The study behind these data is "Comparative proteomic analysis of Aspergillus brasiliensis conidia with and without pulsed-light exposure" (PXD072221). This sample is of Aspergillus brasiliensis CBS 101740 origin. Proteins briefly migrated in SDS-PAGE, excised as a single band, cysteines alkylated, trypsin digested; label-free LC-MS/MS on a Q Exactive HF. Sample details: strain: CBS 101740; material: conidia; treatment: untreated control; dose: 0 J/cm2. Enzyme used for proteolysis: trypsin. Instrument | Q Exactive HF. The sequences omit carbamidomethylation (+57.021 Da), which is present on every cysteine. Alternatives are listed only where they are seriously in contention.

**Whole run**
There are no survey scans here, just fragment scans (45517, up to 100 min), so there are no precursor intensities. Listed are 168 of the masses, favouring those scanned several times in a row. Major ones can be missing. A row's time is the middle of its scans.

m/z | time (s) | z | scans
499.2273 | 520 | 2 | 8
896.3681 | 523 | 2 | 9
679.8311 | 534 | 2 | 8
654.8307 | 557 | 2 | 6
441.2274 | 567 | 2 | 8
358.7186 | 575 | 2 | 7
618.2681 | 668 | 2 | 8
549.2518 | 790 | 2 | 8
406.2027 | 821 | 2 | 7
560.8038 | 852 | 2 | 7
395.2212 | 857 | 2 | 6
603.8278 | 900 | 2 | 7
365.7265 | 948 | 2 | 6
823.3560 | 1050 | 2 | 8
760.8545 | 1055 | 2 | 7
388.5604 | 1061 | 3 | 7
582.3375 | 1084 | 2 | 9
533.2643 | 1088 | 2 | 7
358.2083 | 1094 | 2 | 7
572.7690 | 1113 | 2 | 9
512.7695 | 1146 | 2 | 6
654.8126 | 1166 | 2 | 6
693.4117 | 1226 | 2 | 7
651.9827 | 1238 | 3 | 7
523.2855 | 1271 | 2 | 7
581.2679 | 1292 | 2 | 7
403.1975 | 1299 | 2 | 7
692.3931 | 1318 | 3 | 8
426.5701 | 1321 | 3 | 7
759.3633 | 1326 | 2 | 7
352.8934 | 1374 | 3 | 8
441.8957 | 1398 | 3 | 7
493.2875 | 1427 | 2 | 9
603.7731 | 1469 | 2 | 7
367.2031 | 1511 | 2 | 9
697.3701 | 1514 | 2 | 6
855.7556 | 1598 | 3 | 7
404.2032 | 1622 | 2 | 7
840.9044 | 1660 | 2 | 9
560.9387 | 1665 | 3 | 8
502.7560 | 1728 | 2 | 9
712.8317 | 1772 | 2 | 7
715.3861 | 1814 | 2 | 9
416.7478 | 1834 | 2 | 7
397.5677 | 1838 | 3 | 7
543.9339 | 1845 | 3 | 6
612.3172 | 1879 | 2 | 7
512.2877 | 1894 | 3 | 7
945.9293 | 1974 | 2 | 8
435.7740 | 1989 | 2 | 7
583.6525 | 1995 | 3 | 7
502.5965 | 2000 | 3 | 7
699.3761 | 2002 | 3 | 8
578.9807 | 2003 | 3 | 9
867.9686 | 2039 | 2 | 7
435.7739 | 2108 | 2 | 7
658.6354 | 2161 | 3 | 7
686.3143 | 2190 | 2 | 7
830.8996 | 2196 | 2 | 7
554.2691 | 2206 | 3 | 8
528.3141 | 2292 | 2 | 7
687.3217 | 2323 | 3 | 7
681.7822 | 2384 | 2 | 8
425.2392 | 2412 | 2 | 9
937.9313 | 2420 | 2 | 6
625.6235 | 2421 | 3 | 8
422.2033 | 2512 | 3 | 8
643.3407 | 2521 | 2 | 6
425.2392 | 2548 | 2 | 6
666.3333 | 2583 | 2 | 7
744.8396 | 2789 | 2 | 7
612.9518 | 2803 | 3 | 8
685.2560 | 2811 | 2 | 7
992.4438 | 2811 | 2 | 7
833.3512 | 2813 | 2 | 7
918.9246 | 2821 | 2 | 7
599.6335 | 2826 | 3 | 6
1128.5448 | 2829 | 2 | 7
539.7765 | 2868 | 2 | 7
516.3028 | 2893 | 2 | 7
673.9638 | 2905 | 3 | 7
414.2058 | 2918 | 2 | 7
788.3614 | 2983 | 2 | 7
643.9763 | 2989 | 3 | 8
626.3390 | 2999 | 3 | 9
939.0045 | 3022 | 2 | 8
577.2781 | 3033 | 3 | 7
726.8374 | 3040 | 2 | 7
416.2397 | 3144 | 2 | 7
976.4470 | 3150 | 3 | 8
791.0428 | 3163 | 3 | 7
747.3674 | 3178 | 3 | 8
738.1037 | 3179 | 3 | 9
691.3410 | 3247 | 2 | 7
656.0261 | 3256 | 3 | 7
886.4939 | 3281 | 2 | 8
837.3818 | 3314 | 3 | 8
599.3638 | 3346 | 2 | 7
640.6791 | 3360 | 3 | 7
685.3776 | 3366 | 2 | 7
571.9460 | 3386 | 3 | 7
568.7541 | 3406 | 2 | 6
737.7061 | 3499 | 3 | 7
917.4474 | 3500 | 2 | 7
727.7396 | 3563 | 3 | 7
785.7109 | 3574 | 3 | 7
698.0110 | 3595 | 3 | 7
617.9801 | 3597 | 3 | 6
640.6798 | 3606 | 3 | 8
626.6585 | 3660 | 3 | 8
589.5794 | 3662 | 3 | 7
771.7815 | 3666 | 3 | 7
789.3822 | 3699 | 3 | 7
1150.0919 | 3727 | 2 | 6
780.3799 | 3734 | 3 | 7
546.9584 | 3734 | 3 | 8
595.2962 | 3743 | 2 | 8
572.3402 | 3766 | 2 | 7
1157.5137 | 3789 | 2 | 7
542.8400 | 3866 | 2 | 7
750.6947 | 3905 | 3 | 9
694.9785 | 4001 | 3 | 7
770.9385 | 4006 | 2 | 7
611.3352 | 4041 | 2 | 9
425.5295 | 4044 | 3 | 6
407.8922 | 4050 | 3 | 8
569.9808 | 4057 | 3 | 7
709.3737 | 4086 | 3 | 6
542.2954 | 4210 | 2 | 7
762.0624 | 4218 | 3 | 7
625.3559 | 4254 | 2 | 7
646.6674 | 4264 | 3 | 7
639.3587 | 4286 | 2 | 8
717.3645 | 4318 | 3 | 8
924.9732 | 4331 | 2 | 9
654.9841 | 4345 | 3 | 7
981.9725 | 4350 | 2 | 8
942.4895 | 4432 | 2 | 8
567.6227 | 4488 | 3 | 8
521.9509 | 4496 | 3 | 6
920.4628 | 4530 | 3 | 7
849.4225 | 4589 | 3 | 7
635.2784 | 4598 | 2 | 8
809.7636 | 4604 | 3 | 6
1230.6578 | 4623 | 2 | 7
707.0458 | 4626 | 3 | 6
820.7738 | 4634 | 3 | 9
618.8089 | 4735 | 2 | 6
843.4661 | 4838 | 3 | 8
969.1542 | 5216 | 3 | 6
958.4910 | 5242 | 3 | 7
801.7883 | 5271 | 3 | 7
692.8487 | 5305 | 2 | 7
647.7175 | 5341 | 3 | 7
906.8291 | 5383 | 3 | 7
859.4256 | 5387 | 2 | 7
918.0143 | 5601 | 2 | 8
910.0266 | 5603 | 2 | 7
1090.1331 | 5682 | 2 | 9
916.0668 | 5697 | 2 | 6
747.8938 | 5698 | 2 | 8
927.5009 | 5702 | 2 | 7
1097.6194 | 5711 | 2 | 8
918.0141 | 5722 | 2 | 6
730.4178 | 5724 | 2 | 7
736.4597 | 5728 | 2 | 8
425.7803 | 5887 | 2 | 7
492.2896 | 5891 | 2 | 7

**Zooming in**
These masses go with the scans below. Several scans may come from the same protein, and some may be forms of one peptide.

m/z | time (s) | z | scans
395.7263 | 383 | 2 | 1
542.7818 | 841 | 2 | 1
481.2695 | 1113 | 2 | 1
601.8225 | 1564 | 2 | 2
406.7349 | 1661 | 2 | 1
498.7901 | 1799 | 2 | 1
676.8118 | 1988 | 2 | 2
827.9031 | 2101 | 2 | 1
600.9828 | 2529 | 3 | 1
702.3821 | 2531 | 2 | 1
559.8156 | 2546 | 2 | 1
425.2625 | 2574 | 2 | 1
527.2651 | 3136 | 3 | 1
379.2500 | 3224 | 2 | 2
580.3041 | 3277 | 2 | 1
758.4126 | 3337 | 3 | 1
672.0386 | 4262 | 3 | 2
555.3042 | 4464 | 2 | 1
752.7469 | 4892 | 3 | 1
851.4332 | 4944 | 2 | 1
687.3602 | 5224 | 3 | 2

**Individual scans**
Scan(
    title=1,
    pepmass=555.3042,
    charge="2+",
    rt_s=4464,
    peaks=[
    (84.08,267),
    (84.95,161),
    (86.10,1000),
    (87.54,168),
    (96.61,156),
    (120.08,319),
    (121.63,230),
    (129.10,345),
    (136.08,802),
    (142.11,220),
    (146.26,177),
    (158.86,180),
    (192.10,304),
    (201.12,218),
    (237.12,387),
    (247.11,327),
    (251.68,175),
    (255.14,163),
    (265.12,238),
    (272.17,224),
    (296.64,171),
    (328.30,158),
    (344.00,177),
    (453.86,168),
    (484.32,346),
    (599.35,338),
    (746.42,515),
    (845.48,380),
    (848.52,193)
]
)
Peptide call: YTVFDVLPR
Reliability: very strong, 99%
From: Uncharacterized protein (ASPBRDRAFT_341015, A0A1L9U753)
Explained peaks:
86.10: imm. L/I
120.08: imm. F
136.08: imm. Y
201.12: internal-TV
237.12: a2
247.11: b2-H2O
255.14: y2-NH3
265.12: b2
272.17: y2
484.32: y4
599.35: y5
746.42: y6
845.48: y7

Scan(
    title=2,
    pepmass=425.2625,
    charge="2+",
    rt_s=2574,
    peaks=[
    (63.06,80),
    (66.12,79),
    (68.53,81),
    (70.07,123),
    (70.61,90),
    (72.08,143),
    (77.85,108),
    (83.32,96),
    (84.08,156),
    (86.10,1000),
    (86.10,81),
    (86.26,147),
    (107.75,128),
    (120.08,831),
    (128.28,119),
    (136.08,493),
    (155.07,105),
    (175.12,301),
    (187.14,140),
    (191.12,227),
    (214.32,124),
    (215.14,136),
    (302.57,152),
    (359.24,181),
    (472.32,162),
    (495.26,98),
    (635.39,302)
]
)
Peptide call: LTYIALR
Reliability: very strong, 98%
From: Uncharacterized protein (ASPBRDRAFT_184688, A0A1L9UAT3)
Explained peaks:
86.10: imm. L/I
136.08: imm. Y
175.12: y1
187.14: a2
215.14: b2
359.24: y3
472.32: y4
635.39: y5

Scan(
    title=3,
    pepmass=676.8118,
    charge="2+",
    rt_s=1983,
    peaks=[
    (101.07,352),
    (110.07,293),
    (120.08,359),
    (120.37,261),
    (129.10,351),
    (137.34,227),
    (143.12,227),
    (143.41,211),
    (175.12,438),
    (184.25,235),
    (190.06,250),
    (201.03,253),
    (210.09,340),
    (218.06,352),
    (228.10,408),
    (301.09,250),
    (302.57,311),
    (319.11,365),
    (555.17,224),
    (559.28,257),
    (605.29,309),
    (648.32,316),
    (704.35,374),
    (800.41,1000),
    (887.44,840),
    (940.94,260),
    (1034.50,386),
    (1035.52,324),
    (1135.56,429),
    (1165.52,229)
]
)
Peptide call: GCTFSPQEGLEK
Reliability: strong, 90%
From: Uncharacterized protein (ASPBRDRAFT_341015, A0A1L9U753)
Explained peaks:
101.07: imm. Q
120.08: imm. F
129.10: y1-H2O
190.06: a2
218.06: b2
301.09: b3-H2O
319.11: b3
559.28: y10-H2O++
800.41: y7
887.44: y8
1034.50: y9
1135.56: y10

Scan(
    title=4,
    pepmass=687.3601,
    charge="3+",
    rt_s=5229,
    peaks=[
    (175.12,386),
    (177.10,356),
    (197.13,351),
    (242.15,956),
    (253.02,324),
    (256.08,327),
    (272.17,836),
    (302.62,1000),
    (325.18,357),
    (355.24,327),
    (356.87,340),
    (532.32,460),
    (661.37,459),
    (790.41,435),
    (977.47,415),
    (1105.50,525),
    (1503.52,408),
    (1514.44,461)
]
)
Peptide call: GAIIPVQYLEDAEEFLPR
Reliability: strong, 90%
From: Uncharacterized protein (ASPBRDRAFT_341015, A0A1L9U753)
Explained peaks:
175.12: y1
197.13: internal-PV
242.15: b3
272.17: y2
325.18: internal-PVQ
355.24: b4
532.32: y4
661.37: y5
790.41: y6
1105.50: y9

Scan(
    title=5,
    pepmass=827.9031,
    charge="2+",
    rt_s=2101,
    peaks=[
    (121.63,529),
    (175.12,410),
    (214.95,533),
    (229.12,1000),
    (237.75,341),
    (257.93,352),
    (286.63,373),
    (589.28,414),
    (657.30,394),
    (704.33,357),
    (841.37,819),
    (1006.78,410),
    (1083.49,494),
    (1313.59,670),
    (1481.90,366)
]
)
Peptide call: EVITEEIHDEGEVR
Reliability: very strong, 99%
From: Uncharacterized protein (ASPBRDRAFT_341015, A0A1L9U753)
Explained peaks:
175.12: y1
229.12: b2
589.28: y5
657.30: y11++
704.33: y6
841.37: y7
1083.49: y9
1313.59: y11

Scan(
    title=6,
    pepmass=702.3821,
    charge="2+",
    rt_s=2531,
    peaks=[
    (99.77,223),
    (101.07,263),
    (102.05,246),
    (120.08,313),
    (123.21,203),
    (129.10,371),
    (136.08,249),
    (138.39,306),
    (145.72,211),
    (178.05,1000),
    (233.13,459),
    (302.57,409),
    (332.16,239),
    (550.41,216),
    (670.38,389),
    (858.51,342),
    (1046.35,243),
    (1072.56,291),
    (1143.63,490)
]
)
Peptide call: M(ox)LADVKEELLAR
Reliability: strong, 90%
From: Uncharacterized protein (ASPBRDRAFT_341015, A0A1L9U753)
Explained peaks:
102.05: imm. E
233.13: a2
332.16: b3
670.38: prec-CH4SO++
858.51: y7
1143.63: y10

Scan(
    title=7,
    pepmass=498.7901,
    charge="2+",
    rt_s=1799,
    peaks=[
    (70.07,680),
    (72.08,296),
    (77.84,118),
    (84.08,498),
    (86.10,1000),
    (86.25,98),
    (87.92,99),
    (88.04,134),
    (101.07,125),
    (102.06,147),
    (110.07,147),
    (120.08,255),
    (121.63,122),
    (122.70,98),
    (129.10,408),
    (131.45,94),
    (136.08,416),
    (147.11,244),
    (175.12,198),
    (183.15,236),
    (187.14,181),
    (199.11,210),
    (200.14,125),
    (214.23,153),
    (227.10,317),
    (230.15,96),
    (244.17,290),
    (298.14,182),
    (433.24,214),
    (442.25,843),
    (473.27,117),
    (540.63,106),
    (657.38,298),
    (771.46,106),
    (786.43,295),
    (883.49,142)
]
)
Peptide call: LPEALAASPK
Reliability: very strong, 99%
From: Uncharacterized protein (ASPBRDRAFT_341015, A0A1L9U753)
Explained peaks:
70.07: imm. P
84.08: imm. K-NH3
86.10: imm. L/I
102.06: imm. E
129.10: y1-H2O
147.11: y1
183.15: a2
199.11: internal-PE-CO
227.10: internal-PE
244.17: y2
298.14: internal-PEA
433.24: y9-H2O++
442.25: y9++
473.27: y5
786.43: y8
883.49: y9

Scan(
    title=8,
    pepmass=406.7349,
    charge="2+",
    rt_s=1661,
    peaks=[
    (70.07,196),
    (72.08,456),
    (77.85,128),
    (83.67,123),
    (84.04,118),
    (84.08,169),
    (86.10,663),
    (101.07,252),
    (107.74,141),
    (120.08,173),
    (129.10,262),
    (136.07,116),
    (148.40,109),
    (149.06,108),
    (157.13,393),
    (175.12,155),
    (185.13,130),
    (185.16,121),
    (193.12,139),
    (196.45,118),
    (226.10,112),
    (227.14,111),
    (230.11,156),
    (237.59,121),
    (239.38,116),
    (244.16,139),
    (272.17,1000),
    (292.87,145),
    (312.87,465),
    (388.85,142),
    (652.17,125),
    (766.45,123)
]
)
Peptide call: no confident match

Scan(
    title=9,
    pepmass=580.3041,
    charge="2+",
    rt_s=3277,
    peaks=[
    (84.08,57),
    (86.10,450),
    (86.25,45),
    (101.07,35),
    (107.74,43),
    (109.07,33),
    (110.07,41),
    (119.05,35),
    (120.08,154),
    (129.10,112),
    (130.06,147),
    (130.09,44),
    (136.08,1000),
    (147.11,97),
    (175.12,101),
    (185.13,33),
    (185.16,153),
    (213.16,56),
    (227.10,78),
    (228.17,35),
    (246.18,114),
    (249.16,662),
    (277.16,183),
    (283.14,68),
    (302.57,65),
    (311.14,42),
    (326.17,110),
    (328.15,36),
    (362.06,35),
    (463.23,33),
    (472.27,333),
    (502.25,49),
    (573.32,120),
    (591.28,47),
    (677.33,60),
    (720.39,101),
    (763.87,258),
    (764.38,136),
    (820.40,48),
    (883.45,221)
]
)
Peptide call: YLYFTPEVK
Reliability: very strong, 99%
From: Uncharacterized protein (ASPBRDRAFT_341015, A0A1L9U753)
Explained peaks:
84.08: imm. K-NH3
86.10: imm. L/I
120.08: imm. F
129.10: y1-H2O
130.09: y1-NH3
136.08: imm. Y
147.11: y1
227.10: internal-PE
228.17: y2-H2O
246.18: y2
249.16: a2
277.16: b2
283.14: internal-YF-CO
311.14: internal-YF
326.17: internal-PEV
328.15: internal-TPE
472.27: y4
573.32: y5
720.39: y6
883.45: y7

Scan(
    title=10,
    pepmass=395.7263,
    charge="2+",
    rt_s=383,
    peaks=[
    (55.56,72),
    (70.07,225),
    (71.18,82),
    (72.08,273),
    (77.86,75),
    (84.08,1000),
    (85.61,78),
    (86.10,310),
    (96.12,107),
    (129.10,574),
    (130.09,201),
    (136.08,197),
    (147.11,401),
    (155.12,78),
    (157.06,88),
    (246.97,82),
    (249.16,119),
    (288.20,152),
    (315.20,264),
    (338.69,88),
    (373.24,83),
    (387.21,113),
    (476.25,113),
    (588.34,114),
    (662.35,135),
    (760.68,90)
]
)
Peptide call: KAEFPAK
Reliability: strong, 90%
From: Uncharacterized protein (ASPBRDRAFT_341015, A0A1L9U753)
Explained peaks:
70.07: imm. P
84.08: imm. K-NH3
129.10: y1-H2O
130.09: y1-NH3
147.11: y1
315.20: y3
387.21: prec-NH3++
476.25: b4
662.35: y6

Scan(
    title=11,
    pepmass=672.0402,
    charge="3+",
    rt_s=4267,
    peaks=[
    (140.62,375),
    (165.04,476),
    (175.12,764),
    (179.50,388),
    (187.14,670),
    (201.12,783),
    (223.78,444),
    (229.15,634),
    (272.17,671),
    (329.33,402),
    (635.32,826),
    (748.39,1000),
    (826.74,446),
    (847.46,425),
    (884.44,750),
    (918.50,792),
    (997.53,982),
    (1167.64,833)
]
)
Peptide call: LTAERPDTIVAVLCGAVTK
Reliability: strong, 90%
From: Uncharacterized protein (ASPBRDRAFT_341015, A0A1L9U753)
Explained peaks:
187.14: a2
201.12: y4-NH3++
635.32: y6
748.39: y7
847.46: y8
884.44: b8
918.50: y9
997.53: b9
1167.64: b11

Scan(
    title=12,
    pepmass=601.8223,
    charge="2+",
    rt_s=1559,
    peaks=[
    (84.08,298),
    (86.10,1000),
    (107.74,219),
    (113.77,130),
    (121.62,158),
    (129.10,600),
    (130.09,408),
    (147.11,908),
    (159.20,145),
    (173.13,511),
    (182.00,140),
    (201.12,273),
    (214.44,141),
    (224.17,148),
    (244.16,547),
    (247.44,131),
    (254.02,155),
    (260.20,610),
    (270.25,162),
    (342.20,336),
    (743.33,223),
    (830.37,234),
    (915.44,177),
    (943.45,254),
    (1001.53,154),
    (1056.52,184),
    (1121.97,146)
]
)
Peptide call: NLRDEDSILK
Reliability: strong, 90%
From: Uncharacterized protein (ASPBRDRAFT_341015, A0A1L9U753)
Explained peaks:
84.08: imm. K-NH3
86.10: imm. L/I
129.10: y1-H2O
130.09: y1-NH3
147.11: y1
173.13: internal-SI-CO
201.12: internal-SI
260.20: y2
743.33: b6
830.37: b7
943.45: b8
1056.52: b9

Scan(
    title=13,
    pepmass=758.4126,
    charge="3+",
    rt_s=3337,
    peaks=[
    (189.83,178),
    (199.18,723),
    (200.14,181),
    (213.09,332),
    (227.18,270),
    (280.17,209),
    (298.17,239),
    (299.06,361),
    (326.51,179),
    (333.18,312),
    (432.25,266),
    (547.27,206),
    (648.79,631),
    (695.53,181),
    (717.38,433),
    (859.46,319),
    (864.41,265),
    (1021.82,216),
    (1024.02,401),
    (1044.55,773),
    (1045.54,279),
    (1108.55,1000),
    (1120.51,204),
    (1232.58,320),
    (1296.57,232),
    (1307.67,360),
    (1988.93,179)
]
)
Peptide call: IIEEAPVTIAKPITFQAM(ox)ER
Reliability: weak, 60%
Alternatives: something else - weak, 40%
From: Uncharacterized protein (ASPBRDRAFT_341015, A0A1L9U753), if the peptide is right
Explained peaks:
199.18: a2
227.18: b2
280.17: internal-PVT-H2O
298.17: internal-PVT
859.46: y15++
1024.02: y18++
1108.55: y9
1307.67: y11

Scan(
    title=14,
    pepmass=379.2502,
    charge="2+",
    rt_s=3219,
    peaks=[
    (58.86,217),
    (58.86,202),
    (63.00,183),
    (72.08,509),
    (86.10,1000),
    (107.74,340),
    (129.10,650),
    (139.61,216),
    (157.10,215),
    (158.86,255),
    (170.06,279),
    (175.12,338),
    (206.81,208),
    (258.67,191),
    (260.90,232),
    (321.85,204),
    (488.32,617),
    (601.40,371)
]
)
Peptide call: GVLSLLR
Reliability: strong, 85%
Alternatives: something else - very weak, 15%
From: Uncharacterized protein (ASPBRDRAFT_184688, A0A1L9UAT3)
Explained peaks:
72.08: imm. V
86.10: imm. L/I
129.10: a2
157.10: b2
175.12: y1
488.32: y4
601.40: y5

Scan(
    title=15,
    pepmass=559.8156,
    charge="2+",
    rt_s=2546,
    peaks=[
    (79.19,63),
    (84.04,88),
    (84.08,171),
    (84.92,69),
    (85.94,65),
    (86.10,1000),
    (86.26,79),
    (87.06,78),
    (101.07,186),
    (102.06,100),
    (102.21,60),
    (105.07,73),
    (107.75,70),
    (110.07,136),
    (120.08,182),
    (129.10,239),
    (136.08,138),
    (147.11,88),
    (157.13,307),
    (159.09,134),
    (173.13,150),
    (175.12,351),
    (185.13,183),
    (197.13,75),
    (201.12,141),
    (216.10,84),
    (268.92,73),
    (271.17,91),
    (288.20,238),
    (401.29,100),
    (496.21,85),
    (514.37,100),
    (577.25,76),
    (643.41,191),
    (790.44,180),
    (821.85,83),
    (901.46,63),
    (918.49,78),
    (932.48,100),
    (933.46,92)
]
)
Peptide call: LSQM(ox)ELILR
Reliability: very strong, 99%
From: Uncharacterized protein (ASPBRDRAFT_341015, A0A1L9U753)
Explained peaks:
84.04: imm. E-H2O
86.10: imm. L/I
101.07: imm. Q
102.06: imm. E
173.13: a2
175.12: y1
201.12: b2
216.10: internal-SQ
271.17: y2-NH3
288.20: y2
401.29: y3
514.37: y4
643.41: y5
790.44: y6
901.46: y7-NH3
918.49: y7

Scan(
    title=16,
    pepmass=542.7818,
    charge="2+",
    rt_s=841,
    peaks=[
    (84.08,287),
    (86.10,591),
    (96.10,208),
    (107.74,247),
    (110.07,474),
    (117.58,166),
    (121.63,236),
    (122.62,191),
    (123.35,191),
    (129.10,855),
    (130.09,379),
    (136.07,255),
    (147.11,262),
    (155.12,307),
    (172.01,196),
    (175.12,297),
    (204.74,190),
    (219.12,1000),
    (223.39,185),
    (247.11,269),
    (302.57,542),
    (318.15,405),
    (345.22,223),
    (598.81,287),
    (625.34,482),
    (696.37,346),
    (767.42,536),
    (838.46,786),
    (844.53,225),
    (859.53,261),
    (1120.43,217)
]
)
Peptide call: M(ox)VAAAPNPAAR
Reliability: very strong, 99%
From: Uncharacterized protein (ASPBRDRAFT_341015, A0A1L9U753)
Explained peaks:
175.12: y1
219.12: a2
247.11: b2
318.15: b3
625.34: y6
696.37: y7
767.42: y8
838.46: y9

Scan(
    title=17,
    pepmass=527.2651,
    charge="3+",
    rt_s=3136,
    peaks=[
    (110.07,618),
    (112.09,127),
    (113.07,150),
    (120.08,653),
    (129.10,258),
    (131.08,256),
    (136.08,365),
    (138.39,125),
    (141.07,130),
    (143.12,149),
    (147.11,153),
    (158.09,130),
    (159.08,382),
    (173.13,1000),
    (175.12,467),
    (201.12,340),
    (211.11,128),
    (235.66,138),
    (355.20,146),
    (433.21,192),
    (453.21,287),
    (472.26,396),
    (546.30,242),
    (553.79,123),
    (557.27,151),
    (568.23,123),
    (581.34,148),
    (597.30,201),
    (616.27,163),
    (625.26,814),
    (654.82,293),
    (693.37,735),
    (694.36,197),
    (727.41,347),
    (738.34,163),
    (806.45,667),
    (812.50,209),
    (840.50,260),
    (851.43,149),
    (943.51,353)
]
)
Peptide call: ASLDSYHLFINGSR
Reliability: very strong, 99%
From: Uncharacterized protein (ASPBRDRAFT_341015, A0A1L9U753)
Explained peaks:
110.07: imm. H
112.09: imm. R-NH3
120.08: imm. F
131.08: a2
136.08: imm. Y
141.07: b2-H2O
158.09: y1-NH3
159.08: b2
173.13: internal-SL-CO
175.12: y1
201.12: internal-SL
433.21: y4
472.26: y8++
546.30: y5
553.79: y9++
597.30: y10++
654.82: y11++
693.37: y6
806.45: y7
943.51: y8

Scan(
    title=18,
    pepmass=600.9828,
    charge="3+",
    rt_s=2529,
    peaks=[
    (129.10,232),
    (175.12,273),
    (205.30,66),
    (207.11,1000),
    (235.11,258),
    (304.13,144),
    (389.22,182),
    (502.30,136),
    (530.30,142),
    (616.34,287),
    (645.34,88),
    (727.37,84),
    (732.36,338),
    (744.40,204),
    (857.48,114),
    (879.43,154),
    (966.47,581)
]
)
Peptide call: M(ox)PQKLDSQLQNIVDR
Reliability: strong, 90%
From: Uncharacterized protein (ASPBRDRAFT_341015, A0A1L9U753)
Explained peaks:
175.12: y1
389.22: y3
502.30: y4
616.34: y5
727.37: y6-NH3
744.40: y6
857.48: y7
Likely also present: SFSFSDVQQR, charge 2, m/z 600.79; its peaks: b2 235.11, y4 530.30, y6 732.36, y7 879.43, y8 966.47

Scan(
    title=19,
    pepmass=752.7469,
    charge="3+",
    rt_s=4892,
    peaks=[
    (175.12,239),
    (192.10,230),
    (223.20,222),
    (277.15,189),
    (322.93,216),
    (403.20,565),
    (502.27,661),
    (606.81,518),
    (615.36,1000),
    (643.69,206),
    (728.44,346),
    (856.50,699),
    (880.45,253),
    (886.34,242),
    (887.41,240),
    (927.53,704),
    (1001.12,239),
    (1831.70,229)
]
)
Peptide call: VDSLKAESVATEVAQLLVNNR
Reliability: strong, 90%
From: Uncharacterized protein (ASPBRDRAFT_341015, A0A1L9U753)
Explained peaks:
175.12: y1
403.20: y3
502.27: y4
606.81: b12-H2O++
615.36: y5
728.44: y6
856.50: y7
927.53: y8

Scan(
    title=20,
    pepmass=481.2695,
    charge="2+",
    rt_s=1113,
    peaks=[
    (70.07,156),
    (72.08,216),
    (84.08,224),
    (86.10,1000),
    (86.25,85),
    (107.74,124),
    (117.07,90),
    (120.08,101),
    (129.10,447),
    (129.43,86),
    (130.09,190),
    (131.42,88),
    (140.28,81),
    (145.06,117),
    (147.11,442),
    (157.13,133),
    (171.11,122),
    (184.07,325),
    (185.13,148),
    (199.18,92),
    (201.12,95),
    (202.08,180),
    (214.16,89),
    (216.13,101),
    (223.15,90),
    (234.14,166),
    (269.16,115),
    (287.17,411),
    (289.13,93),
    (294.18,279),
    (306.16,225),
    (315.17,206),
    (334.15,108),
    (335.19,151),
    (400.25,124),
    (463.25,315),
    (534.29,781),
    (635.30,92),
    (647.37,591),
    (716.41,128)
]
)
Peptide call: GSGLIAGATSK
Reliability: very strong, 99%
From: Uncharacterized protein (ASPBRDRAFT_341015, A0A1L9U753)
Explained peaks:
84.08: imm. K-NH3
86.10: imm. L/I
117.07: a2
129.10: y1-H2O
130.09: y1-NH3
145.06: b2
147.11: y1
157.13: internal-IA-CO
171.11: internal-GL
184.07: b3-H2O
185.13: internal-IA
202.08: b3
216.13: y2-H2O
234.14: y2
287.17: a4
315.17: b4
335.19: y3
463.25: y5
534.29: y6
647.37: y7

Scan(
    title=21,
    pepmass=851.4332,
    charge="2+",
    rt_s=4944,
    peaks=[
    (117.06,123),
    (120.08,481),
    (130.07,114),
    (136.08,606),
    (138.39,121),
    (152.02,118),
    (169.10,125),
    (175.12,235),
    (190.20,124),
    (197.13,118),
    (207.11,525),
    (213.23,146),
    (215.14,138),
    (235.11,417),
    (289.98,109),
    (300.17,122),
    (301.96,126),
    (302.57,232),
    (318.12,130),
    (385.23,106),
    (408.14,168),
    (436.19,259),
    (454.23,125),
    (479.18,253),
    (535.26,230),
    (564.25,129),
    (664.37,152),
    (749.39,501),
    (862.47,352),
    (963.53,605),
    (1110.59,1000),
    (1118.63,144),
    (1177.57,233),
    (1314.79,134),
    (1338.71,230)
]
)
Peptide call: AYEDIFTITLVTCR
Reliability: very strong, 99%
From: Uncharacterized protein (ASPBRDRAFT_341015, A0A1L9U753)
Explained peaks:
120.08: imm. F
136.08: imm. Y
175.12: y1
197.13: internal-TI-H2O
207.11: a2
215.14: internal-TI
235.11: b2
318.12: y2-NH3
408.14: internal-YED
436.19: y3
479.18: b4
535.26: y4
749.39: y6
862.47: y7
963.53: y8
1110.59: y9
1338.71: y11

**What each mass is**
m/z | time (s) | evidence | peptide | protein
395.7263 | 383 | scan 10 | KAEFPAK | Uncharacterized protein (A0A1L9U753)
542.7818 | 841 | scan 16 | M(ox)VAAAPNPAAR | Uncharacterized protein (A0A1L9U753)
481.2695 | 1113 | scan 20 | GSGLIAGATSK | Uncharacterized protein (A0A1L9U753)
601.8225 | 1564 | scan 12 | NLRDEDSILK | Uncharacterized protein (A0A1L9U753)
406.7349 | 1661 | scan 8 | not assigned | -
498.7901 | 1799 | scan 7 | LPEALAASPK | Uncharacterized protein (A0A1L9U753)
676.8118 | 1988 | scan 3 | GCTFSPQEGLEK | Uncharacterized protein (A0A1L9U753)
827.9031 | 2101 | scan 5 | EVITEEIHDEGEVR | Uncharacterized protein (A0A1L9U753)
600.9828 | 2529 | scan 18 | M(ox)PQKLDSQLQNIVDR | Uncharacterized protein (A0A1L9U753)
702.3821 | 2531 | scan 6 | M(ox)LADVKEELLAR | Uncharacterized protein (A0A1L9U753)
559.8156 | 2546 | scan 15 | LSQM(ox)ELILR | Uncharacterized protein (A0A1L9U753)
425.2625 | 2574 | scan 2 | LTYIALR | Uncharacterized protein (A0A1L9UAT3)
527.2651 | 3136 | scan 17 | ASLDSYHLFINGSR | Uncharacterized protein (A0A1L9U753)
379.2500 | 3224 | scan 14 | GVLSLLR | Uncharacterized protein (A0A1L9UAT3)
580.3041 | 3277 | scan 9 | YLYFTPEVK | Uncharacterized protein (A0A1L9U753)
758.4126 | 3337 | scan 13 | IIEEAPVTIAKPITFQAM(ox)ER (uncertain) | Uncharacterized protein (A0A1L9U753), if the peptide is right
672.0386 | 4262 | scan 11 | LTAERPDTIVAVLCGAVTK | Uncharacterized protein (A0A1L9U753)
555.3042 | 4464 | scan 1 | YTVFDVLPR | Uncharacterized protein (A0A1L9U753)
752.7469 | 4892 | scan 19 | VDSLKAESVATEVAQLLVNNR | Uncharacterized protein (A0A1L9U753)
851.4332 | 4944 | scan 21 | AYEDIFTITLVTCR | Uncharacterized protein (A0A1L9U753)
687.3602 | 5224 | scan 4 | GAIIPVQYLEDAEEFLPR | Uncharacterized protein (A0A1L9U753)

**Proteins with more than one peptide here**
- Scans 1, 3, 4, 5, 6, 7, 9, 10, 11, 12, 15, 16, 17, 18, 19, 20 and 21: 17 peptides of Uncharacterized protein (ASPBRDRAFT_341015, A0A1L9U753). These scans cover residues 148-157, 218-229, 558-576, 625-638, 842-856, 861-867, 933-942, 1030-1038, 1069-1077, 1175-1192, 1257-1268, 1681-1689, 1699-1712, 1732-1756, 2164-2174 and 2234-2254 of its 2283 residues. Scan 13 may belong here too.
- Scans 2 and 14: 2 peptides of Uncharacterized protein (ASPBRDRAFT_184688, A0A1L9UAT3). These scans cover residues 172-178 and 645-651 of its 1216 residues.